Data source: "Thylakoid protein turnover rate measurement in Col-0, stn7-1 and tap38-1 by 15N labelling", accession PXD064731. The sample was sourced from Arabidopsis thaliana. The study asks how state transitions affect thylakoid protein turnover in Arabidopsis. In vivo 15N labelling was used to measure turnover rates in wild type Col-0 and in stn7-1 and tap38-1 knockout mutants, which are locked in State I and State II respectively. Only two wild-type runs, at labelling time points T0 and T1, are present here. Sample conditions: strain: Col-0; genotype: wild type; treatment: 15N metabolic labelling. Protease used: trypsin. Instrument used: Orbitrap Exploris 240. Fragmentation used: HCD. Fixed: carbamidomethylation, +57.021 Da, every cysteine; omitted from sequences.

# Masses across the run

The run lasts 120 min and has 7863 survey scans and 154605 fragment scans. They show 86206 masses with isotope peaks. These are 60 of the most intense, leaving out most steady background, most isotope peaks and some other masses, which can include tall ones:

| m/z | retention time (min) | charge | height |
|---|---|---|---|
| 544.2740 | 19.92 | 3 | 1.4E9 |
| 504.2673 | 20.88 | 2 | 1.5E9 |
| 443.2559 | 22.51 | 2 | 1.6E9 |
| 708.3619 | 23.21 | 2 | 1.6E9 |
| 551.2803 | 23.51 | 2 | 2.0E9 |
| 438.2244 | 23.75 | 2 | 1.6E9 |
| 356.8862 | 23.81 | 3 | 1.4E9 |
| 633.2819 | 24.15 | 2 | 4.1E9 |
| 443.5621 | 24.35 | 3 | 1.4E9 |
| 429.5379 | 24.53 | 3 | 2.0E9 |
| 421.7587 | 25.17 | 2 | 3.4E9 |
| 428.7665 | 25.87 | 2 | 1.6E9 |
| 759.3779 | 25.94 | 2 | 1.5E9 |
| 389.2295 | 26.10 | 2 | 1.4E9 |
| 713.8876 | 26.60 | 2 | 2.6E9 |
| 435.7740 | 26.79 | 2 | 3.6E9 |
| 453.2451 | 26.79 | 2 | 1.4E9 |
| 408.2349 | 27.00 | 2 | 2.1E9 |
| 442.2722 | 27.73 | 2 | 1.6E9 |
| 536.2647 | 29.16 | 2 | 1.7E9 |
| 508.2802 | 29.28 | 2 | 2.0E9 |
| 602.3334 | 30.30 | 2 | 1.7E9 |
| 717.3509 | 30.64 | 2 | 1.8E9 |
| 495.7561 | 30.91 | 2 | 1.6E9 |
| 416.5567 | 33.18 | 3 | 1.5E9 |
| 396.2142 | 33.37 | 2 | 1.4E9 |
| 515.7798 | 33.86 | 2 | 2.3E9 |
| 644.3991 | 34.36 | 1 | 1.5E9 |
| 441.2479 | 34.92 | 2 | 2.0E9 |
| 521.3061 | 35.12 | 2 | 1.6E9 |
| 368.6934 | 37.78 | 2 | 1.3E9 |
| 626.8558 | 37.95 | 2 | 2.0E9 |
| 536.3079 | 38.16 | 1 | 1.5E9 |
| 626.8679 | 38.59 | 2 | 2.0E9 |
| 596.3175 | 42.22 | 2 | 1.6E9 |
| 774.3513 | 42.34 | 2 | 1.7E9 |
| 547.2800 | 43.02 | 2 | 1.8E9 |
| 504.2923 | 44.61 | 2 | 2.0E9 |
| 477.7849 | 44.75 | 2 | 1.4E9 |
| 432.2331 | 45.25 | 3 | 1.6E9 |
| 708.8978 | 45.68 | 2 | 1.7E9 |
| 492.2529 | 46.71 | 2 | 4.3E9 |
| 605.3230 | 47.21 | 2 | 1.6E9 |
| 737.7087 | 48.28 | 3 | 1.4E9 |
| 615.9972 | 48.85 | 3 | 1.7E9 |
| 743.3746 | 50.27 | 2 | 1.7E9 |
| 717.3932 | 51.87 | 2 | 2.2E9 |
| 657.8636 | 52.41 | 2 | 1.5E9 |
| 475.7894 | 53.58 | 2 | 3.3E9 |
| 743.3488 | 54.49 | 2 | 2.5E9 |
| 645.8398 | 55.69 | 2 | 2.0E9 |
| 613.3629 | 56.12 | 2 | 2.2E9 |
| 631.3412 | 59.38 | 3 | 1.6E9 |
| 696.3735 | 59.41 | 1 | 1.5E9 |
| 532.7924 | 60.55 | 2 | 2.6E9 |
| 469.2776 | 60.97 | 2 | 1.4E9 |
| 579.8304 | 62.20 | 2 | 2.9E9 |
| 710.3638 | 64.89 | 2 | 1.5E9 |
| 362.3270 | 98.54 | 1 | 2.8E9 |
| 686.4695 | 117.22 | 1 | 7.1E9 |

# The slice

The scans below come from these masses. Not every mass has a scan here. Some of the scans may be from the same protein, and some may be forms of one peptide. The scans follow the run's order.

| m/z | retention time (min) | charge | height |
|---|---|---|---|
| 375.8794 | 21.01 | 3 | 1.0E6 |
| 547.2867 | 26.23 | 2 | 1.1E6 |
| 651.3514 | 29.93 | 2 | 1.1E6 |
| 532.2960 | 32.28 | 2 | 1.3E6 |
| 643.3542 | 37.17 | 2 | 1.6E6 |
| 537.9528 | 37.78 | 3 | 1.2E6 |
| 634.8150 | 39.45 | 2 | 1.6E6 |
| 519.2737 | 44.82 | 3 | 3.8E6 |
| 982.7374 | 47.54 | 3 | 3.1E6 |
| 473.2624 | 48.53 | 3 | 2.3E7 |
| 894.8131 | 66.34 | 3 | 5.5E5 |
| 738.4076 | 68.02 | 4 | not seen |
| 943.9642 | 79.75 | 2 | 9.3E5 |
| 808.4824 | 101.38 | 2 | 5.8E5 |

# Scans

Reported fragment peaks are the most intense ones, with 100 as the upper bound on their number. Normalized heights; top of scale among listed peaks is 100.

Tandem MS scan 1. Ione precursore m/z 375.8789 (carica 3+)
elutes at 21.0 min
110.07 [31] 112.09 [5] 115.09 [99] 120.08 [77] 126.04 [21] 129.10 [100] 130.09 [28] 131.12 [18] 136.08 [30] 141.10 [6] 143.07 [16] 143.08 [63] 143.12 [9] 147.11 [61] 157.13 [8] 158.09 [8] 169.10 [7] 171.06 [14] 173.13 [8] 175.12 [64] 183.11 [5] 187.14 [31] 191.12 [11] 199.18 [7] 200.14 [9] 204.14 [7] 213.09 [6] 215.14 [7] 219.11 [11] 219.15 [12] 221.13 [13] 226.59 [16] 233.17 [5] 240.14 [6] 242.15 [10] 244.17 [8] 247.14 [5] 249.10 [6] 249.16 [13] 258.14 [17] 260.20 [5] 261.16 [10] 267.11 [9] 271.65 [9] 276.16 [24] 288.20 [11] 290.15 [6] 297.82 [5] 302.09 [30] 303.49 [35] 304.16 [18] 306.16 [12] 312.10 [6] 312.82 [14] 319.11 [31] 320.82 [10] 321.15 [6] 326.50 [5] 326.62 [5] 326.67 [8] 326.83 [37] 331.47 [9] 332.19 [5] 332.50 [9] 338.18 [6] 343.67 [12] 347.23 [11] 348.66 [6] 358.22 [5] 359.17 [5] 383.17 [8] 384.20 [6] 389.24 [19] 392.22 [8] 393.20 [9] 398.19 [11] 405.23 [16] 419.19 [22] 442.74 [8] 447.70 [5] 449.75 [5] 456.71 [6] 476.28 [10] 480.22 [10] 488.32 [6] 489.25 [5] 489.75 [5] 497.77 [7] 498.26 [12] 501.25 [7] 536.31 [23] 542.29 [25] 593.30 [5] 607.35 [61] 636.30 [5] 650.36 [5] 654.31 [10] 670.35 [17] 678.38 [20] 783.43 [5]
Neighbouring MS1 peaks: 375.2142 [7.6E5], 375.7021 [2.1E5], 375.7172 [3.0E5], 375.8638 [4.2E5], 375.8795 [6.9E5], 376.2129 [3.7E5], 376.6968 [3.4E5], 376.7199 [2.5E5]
Ranked matches:
1. LQTLQHVMR - fairly high
From: Phospholipid:diacylglycerol acyltransferase 1 (PDAT1, Q9FNA9)
Assigned peaks:
imm(H): 110.07
imm(R-NH3): 112.09
y1-NH3: 158.09
y1: 175.12
b2: 242.15
y4++: 271.65
y2: 306.16
y6++: 392.22
y3: 405.23
y7++: 442.74
y8-H2O++: 497.77
y8-NH3++: 498.26
y4: 542.29
y5: 670.35
y6: 783.43
Probable co-eluting peptide: AAAFLEK (2+), giving b2 143.08, y1 147.11, y2 276.16, y3 389.24, y4 536.31, y5 607.35, y6 678.38

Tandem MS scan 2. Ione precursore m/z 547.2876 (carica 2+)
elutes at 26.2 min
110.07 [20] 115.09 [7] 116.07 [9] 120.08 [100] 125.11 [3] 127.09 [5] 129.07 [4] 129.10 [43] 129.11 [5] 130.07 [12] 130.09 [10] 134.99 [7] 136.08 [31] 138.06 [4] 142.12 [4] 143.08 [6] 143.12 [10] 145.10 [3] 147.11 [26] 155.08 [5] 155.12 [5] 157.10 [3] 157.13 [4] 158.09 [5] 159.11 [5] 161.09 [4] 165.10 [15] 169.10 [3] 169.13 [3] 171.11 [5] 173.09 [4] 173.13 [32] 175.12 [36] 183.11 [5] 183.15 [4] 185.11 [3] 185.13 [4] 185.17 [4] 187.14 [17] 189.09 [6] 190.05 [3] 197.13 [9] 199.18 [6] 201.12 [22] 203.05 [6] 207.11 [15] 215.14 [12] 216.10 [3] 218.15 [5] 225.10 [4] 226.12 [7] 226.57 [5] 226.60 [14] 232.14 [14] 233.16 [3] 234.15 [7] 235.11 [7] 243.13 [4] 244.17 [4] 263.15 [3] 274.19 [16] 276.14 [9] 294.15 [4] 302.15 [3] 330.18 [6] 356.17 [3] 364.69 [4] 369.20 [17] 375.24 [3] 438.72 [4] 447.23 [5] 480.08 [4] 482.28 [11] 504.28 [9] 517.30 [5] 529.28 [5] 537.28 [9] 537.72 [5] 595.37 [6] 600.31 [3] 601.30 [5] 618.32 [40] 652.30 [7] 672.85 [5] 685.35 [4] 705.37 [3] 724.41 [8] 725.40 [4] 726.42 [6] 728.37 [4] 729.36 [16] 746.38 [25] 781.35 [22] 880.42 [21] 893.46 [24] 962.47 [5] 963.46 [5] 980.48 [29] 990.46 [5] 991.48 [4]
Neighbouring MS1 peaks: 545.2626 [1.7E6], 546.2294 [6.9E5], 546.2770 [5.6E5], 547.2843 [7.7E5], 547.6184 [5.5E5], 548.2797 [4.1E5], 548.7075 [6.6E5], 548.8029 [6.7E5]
Ranked matches:
1. LSFQNTEVR - high
From: Phospholipid:diacylglycerol acyltransferase 1 (PDAT1, Q9FNA9)
Assigned peaks:
imm(F): 120.08
imm(R): 129.11
y1-NH3: 158.09
a2: 173.13
y1: 175.12
b2-H2O: 183.11
b2: 201.12
y2: 274.19
b3-H2O: 330.18
y6-H2O++: 364.69
y7-NH3++: 438.72
y7++: 447.23
y4: 504.28
y5-H2O: 600.31
y5-NH3: 601.30
y5: 618.32
y6-H2O: 728.37
y6-NH3: 729.36
y6: 746.38
y7: 893.46
y8-H2O: 962.47
y8-NH3: 963.46
y8: 980.48
Probable co-eluting peptide: ITVEDYAQR (2+), giving b2 215.14, y4 537.28, y5 652.30, y6 781.35, y7 880.42

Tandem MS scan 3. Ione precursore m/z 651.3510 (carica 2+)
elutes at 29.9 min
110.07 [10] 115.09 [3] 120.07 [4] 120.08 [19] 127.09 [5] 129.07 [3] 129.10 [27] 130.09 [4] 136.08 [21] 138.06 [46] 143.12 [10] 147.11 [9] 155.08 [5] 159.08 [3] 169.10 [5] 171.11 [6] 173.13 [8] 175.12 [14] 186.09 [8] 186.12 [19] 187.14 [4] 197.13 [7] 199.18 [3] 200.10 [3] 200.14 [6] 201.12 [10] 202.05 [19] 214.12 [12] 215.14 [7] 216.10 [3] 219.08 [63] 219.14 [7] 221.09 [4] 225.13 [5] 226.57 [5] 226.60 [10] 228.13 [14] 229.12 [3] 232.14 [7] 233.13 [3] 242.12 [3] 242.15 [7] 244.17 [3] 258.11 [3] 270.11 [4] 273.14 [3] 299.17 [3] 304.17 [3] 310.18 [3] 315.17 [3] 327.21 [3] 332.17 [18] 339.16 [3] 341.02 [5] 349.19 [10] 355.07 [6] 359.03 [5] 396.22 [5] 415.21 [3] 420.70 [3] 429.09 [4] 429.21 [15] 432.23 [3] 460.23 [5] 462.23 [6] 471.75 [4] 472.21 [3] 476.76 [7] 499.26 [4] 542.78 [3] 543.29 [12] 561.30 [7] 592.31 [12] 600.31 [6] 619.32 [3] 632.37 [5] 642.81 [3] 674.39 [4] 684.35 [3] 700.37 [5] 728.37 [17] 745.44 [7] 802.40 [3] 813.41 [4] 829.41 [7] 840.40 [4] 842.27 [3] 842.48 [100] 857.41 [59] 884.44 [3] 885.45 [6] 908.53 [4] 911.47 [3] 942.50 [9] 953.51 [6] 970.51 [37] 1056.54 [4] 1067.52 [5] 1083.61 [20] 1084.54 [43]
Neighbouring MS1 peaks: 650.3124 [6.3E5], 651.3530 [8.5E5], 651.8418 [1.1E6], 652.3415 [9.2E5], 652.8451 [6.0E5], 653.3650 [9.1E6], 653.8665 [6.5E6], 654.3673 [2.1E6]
Ranked matches:
1. AM(+15.99)IQPALVTEGR - high
From: Aspartate aminotransferase (AT9943_LOCUS19581, A0A7G2FAU0)
Assigned peaks:
b2-CH4SO: 155.08
y1: 175.12
b2: 219.08
y2: 232.14
a3: 304.17
b3: 332.17
b4-CH4SO: 396.22
a4: 432.23
b4: 460.23
y4: 462.23
y9-H2O++: 476.76
y5-H2O: 543.29
y5: 561.30
y6: 674.39
y8: 842.48
y9-NH3: 953.51
y10: 1083.61

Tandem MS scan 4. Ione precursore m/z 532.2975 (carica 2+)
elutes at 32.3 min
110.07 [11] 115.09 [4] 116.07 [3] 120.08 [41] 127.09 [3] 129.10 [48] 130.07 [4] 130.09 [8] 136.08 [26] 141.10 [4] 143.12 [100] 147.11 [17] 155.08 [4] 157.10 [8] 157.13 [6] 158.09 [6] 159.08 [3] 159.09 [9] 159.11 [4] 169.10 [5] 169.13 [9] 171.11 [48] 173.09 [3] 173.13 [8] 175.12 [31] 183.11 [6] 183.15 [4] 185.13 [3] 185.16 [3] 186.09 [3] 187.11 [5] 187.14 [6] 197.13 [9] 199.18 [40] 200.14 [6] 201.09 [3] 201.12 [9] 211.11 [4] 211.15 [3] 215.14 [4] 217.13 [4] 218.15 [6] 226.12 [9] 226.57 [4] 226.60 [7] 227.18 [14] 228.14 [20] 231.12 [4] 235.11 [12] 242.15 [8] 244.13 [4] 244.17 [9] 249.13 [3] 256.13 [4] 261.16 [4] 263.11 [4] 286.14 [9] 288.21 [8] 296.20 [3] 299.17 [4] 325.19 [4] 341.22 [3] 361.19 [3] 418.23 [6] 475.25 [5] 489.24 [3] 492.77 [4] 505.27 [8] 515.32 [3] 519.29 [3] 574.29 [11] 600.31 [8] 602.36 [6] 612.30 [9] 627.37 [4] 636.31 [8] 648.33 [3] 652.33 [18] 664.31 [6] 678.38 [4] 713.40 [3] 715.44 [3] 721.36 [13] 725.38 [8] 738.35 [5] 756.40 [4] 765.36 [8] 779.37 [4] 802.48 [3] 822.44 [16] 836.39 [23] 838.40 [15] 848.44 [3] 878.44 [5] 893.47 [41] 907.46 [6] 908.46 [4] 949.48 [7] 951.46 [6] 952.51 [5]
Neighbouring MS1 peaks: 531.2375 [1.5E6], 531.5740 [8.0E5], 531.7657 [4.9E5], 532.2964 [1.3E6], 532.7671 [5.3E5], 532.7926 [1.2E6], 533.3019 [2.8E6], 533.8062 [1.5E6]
Ranked matches:
1. AVAGLFSAEAK - high
From: Phospholipid:diacylglycerol acyltransferase 1 (PDAT1, Q9FNA9)
Assigned peaks:
imm(F): 120.08
y1-H2O: 129.10
y1-NH3: 130.09
a2: 143.12
y1: 147.11
b2: 171.11
y2-H2O: 200.14
y2-NH3: 201.12
y2: 218.15
int(VAG): 228.14
b3: 242.15
y5-H2O++: 244.13
b4: 299.17
int(VAGL): 341.22
y4: 418.23
y5: 505.27
y6: 652.33
y8: 822.44
y9: 893.47
Probable co-eluting peptide: LLAEFENAR (2+), giving y1 175.12, b2 227.18, y4 489.24, y5 636.31, y6 765.36, y7 836.39, y8 949.48

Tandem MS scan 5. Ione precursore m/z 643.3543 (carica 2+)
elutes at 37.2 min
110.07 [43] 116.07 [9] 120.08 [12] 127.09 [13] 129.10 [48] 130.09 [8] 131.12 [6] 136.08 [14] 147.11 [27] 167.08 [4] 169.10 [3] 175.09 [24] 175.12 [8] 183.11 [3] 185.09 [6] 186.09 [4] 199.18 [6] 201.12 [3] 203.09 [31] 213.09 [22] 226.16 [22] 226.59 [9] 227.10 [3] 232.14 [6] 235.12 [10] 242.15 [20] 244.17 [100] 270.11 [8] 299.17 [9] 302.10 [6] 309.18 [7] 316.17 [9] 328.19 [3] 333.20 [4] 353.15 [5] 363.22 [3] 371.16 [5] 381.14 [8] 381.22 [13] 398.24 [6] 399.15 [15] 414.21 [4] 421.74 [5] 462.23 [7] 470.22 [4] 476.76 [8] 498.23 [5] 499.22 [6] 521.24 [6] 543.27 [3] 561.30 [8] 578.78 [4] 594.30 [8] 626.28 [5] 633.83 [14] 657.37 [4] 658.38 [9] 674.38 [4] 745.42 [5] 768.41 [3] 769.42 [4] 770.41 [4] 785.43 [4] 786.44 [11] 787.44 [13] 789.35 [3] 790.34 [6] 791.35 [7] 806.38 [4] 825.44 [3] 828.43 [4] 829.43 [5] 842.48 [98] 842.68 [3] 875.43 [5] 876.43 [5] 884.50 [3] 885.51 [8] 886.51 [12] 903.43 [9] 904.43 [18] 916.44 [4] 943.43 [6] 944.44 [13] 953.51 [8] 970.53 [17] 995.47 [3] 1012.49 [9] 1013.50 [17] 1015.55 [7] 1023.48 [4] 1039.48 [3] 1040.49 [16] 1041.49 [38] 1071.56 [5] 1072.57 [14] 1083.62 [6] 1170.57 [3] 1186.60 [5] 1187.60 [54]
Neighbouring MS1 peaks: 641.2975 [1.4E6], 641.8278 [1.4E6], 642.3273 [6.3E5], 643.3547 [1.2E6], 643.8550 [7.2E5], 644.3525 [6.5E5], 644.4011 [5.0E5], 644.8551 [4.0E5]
Compared with scan 3, the neutral mass is about 15.99 Da lighter. The peaks in common include scan 3's y1, y2, y4, y5, y6, y8 and y10. Shifted by that mass: scan 3's b2 to 203.09, b3 to 316.17.
Ranked matches:
1. AMIQPALVTEGR - high
From: Aspartate aminotransferase (AT9943_LOCUS19581, A0A7G2FAU0)
Assigned peaks:
a2: 175.09
y1: 175.12
b2: 203.09
y2: 232.14
b3: 316.17
y8++: 421.74
y4: 462.23
y9-H2O++: 476.76
y5: 561.30
b6-H2O: 594.30
y6: 674.38
y7: 745.42
y8-NH3: 825.44
y8: 842.48
y9-NH3: 953.51
y9: 970.53
y10: 1083.62

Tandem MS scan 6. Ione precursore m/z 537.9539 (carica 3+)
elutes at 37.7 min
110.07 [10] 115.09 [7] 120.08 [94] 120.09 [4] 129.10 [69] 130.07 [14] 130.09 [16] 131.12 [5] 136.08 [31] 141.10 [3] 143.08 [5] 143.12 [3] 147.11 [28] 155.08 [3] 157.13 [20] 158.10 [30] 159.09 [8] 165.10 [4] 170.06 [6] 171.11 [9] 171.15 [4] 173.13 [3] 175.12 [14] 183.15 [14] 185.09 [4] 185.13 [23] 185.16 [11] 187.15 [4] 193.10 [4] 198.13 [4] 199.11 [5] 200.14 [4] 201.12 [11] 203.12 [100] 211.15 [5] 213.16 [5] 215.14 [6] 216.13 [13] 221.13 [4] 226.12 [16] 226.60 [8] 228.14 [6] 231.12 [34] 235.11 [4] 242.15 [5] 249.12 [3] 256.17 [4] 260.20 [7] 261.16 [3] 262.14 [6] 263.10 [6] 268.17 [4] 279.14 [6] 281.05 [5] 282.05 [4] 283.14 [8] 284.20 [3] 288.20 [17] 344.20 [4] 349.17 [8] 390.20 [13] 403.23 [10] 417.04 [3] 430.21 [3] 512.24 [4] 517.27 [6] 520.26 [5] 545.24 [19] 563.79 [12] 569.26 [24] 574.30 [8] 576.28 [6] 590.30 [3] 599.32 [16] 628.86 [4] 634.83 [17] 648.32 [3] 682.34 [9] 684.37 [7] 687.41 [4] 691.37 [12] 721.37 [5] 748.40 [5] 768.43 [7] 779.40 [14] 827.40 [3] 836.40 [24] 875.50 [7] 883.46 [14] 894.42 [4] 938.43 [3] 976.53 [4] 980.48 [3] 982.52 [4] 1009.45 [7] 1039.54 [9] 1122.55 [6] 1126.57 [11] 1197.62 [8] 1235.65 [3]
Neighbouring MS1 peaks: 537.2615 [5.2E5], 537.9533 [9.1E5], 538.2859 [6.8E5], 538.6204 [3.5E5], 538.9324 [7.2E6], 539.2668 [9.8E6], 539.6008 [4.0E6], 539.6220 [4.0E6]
Ranked matches:
1. MVLAASGVDHEELLK - high
From: Probable mitochondrial-processing peptidase subunit alpha-2, chloroplastic/mitochondrial (MPPalpha2, O04308)
Assigned peaks:
imm(H): 110.07
y1-H2O: 129.10
y1-NH3: 130.09
y1: 147.11
y3++: 187.15
a2: 203.12
b2: 231.12
int(LAA): 256.17
y2: 260.20
int(VLA): 284.20
b3: 344.20
y10++: 563.79
y11-H2O++: 590.30
y11++: 599.32
y12++: 634.83
y13++: 691.37
y6: 768.43
y7: 883.46
y8: 982.52
y9: 1039.54
y10: 1126.57
y11: 1197.62

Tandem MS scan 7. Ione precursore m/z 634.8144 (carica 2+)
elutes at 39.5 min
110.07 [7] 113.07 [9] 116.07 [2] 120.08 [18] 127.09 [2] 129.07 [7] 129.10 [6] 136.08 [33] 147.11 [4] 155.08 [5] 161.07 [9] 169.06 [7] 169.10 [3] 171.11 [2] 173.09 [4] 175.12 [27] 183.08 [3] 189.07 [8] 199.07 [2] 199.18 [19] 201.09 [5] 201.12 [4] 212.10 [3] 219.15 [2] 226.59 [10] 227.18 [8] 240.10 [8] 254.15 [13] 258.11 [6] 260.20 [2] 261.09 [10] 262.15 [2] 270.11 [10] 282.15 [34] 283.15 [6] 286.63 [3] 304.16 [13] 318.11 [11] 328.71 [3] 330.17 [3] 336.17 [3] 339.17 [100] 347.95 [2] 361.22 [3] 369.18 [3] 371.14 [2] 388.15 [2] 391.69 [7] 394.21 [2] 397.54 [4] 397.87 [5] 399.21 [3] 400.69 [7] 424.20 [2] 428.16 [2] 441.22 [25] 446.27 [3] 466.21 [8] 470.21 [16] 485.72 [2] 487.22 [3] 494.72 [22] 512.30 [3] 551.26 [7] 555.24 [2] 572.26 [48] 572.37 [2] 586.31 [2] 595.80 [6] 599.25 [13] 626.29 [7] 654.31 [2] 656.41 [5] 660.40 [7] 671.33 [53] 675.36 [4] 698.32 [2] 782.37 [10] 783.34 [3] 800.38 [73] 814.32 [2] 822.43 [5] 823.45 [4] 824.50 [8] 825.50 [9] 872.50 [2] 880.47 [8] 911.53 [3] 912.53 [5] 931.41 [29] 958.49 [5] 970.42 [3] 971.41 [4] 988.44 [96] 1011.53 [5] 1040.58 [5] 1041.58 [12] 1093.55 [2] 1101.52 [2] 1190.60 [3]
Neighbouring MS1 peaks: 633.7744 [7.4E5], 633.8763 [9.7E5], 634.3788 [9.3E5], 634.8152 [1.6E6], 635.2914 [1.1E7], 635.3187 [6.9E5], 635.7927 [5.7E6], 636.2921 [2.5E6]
Ranked matches:
1. EQMGYTIDALK - fairly high
From: Probable mitochondrial-processing peptidase subunit alpha-2, chloroplastic/mitochondrial (MPPalpha2, O04308)
Assigned peaks:
y1-H2O: 129.10
imm(Y): 136.08
y1: 147.11
b2-H2O: 240.10
b2: 258.11
y2: 260.20
b3-H2O: 371.14
b4-H2O: 428.16
y4: 446.27
y6: 660.40
y7: 823.45
y8: 880.47
y9: 1011.53

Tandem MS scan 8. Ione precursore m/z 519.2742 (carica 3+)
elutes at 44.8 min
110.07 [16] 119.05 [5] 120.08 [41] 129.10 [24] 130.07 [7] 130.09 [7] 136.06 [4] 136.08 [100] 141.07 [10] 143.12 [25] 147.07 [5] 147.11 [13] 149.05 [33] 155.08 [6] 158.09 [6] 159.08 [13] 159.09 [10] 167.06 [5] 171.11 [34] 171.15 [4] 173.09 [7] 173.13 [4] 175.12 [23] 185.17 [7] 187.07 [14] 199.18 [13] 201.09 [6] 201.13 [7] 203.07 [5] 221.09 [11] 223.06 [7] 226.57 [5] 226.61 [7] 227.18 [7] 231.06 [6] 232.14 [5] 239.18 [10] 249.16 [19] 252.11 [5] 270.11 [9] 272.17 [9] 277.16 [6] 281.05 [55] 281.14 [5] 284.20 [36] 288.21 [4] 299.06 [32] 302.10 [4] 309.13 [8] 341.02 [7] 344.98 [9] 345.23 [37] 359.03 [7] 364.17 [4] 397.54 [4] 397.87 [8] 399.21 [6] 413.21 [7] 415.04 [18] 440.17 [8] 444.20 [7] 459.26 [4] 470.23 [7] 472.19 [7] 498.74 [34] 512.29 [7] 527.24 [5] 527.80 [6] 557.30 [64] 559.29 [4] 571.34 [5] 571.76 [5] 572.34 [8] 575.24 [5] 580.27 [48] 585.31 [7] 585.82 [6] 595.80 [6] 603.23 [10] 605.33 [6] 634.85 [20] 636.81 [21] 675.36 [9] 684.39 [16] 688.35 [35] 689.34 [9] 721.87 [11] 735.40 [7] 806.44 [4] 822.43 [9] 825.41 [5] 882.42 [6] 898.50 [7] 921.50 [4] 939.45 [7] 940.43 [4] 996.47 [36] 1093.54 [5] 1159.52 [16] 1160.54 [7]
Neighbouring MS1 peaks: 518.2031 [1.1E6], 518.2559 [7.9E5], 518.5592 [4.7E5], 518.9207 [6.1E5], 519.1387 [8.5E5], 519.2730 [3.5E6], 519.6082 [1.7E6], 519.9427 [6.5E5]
Ranked matches:
1. IGILYGGGHMPDLGR - high
From: Aspartate aminotransferase (AT9943_LOCUS19581, A0A7G2FAU0)
Assigned peaks:
imm(H): 110.07
imm(Y): 136.08
a2: 143.12
y1-NH3: 158.09
b2: 171.11
y1: 175.12
int(IL-CO): 199.18
int(IL): 227.18
y2: 232.14
int(LY-CO): 249.16
int(GGH): 252.11
int(LY): 277.16
b3: 284.20
int(GGGH): 309.13
y3: 345.23
y7++: 413.21
y9++: 470.23
y10++: 498.74
y5: 557.30
y11++: 580.27
y12++: 636.81
y6: 688.35
y14++: 721.87
y7: 825.41
y8: 882.42
y9: 939.45
y10: 996.47
y11: 1159.52

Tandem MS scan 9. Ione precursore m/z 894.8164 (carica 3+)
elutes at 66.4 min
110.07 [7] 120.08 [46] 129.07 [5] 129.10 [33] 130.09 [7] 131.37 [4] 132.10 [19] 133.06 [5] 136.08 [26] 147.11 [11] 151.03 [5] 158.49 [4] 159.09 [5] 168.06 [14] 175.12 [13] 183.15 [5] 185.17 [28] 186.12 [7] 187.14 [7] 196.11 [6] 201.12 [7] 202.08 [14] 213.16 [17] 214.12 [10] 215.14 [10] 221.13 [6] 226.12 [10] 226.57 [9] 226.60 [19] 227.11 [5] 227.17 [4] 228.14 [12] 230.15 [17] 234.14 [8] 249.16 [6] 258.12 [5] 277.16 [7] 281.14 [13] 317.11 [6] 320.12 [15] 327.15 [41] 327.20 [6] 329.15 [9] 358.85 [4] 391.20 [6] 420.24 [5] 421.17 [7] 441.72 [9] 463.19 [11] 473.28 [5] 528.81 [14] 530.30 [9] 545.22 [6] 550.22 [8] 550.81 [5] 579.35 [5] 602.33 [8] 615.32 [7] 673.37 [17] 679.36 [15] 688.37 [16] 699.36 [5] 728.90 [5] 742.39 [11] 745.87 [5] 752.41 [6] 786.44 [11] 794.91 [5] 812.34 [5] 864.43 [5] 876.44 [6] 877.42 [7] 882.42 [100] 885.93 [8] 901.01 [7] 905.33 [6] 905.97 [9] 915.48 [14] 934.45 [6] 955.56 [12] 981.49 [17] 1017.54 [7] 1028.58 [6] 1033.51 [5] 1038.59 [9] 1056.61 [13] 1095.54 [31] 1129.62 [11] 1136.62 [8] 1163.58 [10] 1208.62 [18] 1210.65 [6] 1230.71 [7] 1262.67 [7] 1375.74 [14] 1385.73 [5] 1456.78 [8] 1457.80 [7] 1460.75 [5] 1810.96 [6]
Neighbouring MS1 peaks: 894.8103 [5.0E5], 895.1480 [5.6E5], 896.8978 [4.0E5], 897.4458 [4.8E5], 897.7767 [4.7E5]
Ranked matches:
1. VITKPLTMATFGDVLNVPSYDSVSK - fairly high
From: Probable mitochondrial-processing peptidase subunit alpha-2, chloroplastic/mitochondrial (MPPalpha2, O04308)
Assigned peaks:
imm(F): 120.08
y1-H2O: 129.10
y1-NH3: 130.09
imm(Y): 136.08
y1: 147.11
a2: 185.17
int(NV-CO): 186.12
int(IT-CO): 187.14
b2: 213.16
int(NV): 214.12
int(IT): 215.14
int(LN): 228.14
int(TK): 230.15
y2: 234.14
int(FGD): 320.12
y4: 420.24
int(TFGD): 421.17
y8++: 441.72
int(PSYD): 463.19
b10++: 528.81
int(PSYDS): 550.22
int(PLTMAT): 615.32
b13-H2O++: 679.36
b13++: 688.37
b14-H2O++: 728.90
y16++: 864.43
y8: 882.42
b17++: 901.01
b9: 955.56
y9: 981.49
b10-H2O: 1038.59
b10: 1056.61
y10: 1095.54
y11: 1208.62
b13: 1375.74
b14-H2O: 1456.78
b14-NH3: 1457.80

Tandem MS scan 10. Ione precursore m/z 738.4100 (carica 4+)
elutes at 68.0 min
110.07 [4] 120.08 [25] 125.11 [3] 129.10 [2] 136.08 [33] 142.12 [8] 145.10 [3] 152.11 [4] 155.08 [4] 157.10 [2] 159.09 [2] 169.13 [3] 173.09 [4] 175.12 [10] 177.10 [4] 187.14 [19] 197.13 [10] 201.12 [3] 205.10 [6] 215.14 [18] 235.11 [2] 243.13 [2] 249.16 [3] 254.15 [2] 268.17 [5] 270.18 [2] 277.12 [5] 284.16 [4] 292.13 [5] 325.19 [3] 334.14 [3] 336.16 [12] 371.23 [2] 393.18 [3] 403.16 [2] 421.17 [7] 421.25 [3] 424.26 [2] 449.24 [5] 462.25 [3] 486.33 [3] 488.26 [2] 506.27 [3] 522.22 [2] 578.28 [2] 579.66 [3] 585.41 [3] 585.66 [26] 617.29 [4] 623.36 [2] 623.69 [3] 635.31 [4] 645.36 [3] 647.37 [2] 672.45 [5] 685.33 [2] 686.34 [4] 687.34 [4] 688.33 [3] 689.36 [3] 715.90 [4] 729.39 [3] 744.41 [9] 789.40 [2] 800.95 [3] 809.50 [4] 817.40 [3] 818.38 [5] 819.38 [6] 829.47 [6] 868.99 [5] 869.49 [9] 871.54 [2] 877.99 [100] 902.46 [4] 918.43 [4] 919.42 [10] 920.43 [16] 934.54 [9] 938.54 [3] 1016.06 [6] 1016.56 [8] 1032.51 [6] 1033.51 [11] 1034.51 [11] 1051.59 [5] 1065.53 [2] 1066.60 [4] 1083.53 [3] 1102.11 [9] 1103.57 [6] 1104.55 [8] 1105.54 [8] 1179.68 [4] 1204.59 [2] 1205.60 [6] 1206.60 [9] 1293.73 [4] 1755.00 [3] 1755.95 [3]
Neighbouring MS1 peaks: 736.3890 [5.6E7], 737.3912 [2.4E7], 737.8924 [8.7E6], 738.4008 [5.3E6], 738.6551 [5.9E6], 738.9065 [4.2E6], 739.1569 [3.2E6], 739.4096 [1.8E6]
Ranked matches:
1. LTSGFEITAYIPGIGHNLQEHSVVLVR - fairly high
From: Small ribosomal subunit protein uS12cz/uS12cy (rps12-A, P62126)
Assigned peaks:
imm(H): 110.07
imm(F): 120.08
imm(Y): 136.08
int(TA-CO): 145.10
int(PG): 155.08
int(TA): 173.09
y1: 175.12
int(GF-CO): 177.10
a2: 187.14
b2-H2O: 197.13
int(GF): 205.10
b2: 215.14
int(AY): 235.11
int(EI): 243.13
int(IPG): 268.17
int(FE): 277.12
b3-H2O: 284.16
int(SGF): 292.13
int(PGIG): 325.19
int(GFE): 334.14
int(TAY): 336.16
int(TSGF): 393.18
int(SGFE): 421.17
int(ITAY): 449.24
int(PGIGH): 462.25
y4: 486.33
b5-H2O: 488.26
b5: 506.27
y5: 585.41
y16+++: 585.66
b6-H2O: 617.29
y17+++: 623.36
y17+++ 13C: 623.69
b6: 635.31
y11++: 647.37
y6: 672.45
y12++: 715.90
y13++: 744.41
b22+++: 789.40
y14++: 800.95
y7: 809.50
y15++: 829.47
y16-H2O++: 868.99
y16-NH3++: 869.49
y16++: 877.99
b9-H2O: 902.46
y17++: 934.54
y8: 938.54
y18++: 1016.06
y18++ 13C: 1016.56
y19++: 1051.59
b10-H2O: 1065.53
y9: 1066.60
b10: 1083.53
y20++: 1102.11
y10: 1179.68
y11: 1293.73
y16: 1755.00

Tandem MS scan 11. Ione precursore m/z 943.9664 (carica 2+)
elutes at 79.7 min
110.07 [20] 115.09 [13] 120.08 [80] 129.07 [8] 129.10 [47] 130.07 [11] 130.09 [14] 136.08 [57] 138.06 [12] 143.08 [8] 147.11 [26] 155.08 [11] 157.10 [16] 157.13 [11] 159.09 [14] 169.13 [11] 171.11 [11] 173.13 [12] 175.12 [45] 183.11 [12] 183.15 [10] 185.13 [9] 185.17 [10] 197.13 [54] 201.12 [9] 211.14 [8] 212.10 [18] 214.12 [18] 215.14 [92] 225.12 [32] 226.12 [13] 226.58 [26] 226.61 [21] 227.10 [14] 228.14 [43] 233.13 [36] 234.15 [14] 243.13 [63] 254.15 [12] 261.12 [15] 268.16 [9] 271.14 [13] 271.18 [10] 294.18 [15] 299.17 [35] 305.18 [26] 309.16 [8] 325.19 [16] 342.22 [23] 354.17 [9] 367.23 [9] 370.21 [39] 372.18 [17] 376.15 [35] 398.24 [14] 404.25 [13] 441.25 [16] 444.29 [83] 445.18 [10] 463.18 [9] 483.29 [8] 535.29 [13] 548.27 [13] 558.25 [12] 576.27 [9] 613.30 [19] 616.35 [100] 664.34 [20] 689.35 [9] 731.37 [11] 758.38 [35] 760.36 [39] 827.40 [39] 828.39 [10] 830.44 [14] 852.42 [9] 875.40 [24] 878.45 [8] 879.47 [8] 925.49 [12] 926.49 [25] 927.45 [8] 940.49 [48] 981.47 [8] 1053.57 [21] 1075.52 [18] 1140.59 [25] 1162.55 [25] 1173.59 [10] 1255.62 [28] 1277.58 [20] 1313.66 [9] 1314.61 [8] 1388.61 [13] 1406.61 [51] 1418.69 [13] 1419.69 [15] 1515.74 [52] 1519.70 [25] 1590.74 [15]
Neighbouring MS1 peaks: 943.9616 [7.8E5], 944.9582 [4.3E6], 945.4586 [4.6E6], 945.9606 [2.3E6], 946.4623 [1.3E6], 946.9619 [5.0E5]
Ranked matches:
1. ELEPYDSILYEMVASK - high
From: Aspartate aminotransferase (AT9943_LOCUS19581, A0A7G2FAU0)
Assigned peaks:
y1-H2O: 129.10
y1-NH3: 130.09
imm(Y): 136.08
y1: 147.11
a2: 215.14
b2-H2O: 225.12
y2: 234.15
b2: 243.13
y3: 305.18
b3-H2O: 354.17
b3: 372.18
int(PYD): 376.15
y4: 404.25
int(PYDS): 463.18
y5: 535.29
int(PYDSI): 576.27
y6: 664.34
y13++: 758.38
y7: 827.40
y8: 940.49
y9: 1053.57
y10: 1140.59
y11: 1255.62
y12: 1418.69
y12 13C: 1419.69
y13: 1515.74

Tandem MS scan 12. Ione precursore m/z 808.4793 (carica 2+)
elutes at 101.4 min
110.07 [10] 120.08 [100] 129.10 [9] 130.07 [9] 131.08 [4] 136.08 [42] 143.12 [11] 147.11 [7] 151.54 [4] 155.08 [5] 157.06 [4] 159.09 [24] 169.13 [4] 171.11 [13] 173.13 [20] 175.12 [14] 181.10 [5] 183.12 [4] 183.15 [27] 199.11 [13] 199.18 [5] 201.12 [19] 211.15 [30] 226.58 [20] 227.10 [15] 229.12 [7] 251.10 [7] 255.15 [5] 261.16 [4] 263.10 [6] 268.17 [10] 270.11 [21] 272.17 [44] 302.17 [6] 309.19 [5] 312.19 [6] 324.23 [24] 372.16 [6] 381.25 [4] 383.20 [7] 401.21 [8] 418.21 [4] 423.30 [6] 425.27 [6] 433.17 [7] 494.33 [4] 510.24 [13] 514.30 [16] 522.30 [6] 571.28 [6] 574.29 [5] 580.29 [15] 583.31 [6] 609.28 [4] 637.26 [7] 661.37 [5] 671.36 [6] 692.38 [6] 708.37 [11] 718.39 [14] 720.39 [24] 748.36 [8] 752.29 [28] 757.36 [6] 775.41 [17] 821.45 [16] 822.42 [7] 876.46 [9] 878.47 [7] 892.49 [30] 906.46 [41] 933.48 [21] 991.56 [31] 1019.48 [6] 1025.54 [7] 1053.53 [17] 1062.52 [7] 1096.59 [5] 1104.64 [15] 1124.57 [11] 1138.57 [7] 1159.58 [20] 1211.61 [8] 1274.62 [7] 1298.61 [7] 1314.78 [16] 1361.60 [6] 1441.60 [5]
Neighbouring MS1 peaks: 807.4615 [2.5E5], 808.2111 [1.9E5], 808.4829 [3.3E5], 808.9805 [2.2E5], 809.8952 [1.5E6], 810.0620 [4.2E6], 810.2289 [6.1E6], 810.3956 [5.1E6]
Ranked matches:
1. SLTPLLVAIADTVFR - high
From: GDP-fucose transporter 1 (GFT1, Q84L08)
Assigned peaks:
imm(F): 120.08
a2: 173.13
y1: 175.12
b2-H2O: 183.12
b2: 201.12
b3: 302.17
int(LTP): 312.19
int(PLL): 324.23
int(PLLV): 423.30
int(LTPL): 425.27
y4: 522.30
y6: 708.37
y7: 821.45
y8: 892.49
y9: 991.56
y10: 1104.64
y12: 1314.78

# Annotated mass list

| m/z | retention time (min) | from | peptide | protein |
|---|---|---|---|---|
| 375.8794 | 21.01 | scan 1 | LQTLQHVMR | PDAT1 |
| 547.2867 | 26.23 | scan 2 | LSFQNTEVR | PDAT1 |
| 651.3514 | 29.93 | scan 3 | AM(+15.99)IQPALVTEGR | Aspartate aminotransferase (A0A7G2FAU0) |
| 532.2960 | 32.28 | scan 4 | AVAGLFSAEAK | PDAT1 |
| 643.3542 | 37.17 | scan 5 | AMIQPALVTEGR | Aspartate aminotransferase (A0A7G2FAU0) |
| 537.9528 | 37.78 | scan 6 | MVLAASGVDHEELLK | MPPalpha2 |
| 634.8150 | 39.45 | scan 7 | EQMGYTIDALK | MPPalpha2 |
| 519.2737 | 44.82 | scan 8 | IGILYGGGHMPDLGR | Aspartate aminotransferase (A0A7G2FAU0) |
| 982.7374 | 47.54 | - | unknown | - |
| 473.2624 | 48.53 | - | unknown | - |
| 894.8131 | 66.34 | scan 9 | VITKPLTMATFGDVLNVPSYDSVSK | MPPalpha2 |
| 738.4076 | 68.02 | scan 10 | LTSGFEITAYIPGIGHNLQEHSVVLVR | rps12-A |
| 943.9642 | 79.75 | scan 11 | ELEPYDSILYEMVASK | Aspartate aminotransferase (A0A7G2FAU0) |
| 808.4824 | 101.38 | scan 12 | SLTPLLVAIADTVFR | GFT1 |

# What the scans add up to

- Scans 1, 2 and 4: 3 peptides of Phospholipid:diacylglycerol acyltransferase 1 (PDAT1, Q9FNA9). These scans cover residues 217-225, 302-312 and 332-340 of its 671 residues.
- Scans 3, 5, 8 and 11: 3 peptides of Aspartate aminotransferase (AT9943_LOCUS19581, A0A7G2FAU0). These scans cover residues 137-152, 240-251 and 352-366 of its 742 residues.
- Scans 6, 7 and 9: 3 peptides of Probable mitochondrial-processing peptidase subunit alpha-2, chloroplastic/mitochondrial (MPPalpha2, O04308). These scans cover residues 153-163, 254-268 and 472-496 of its 499 residues.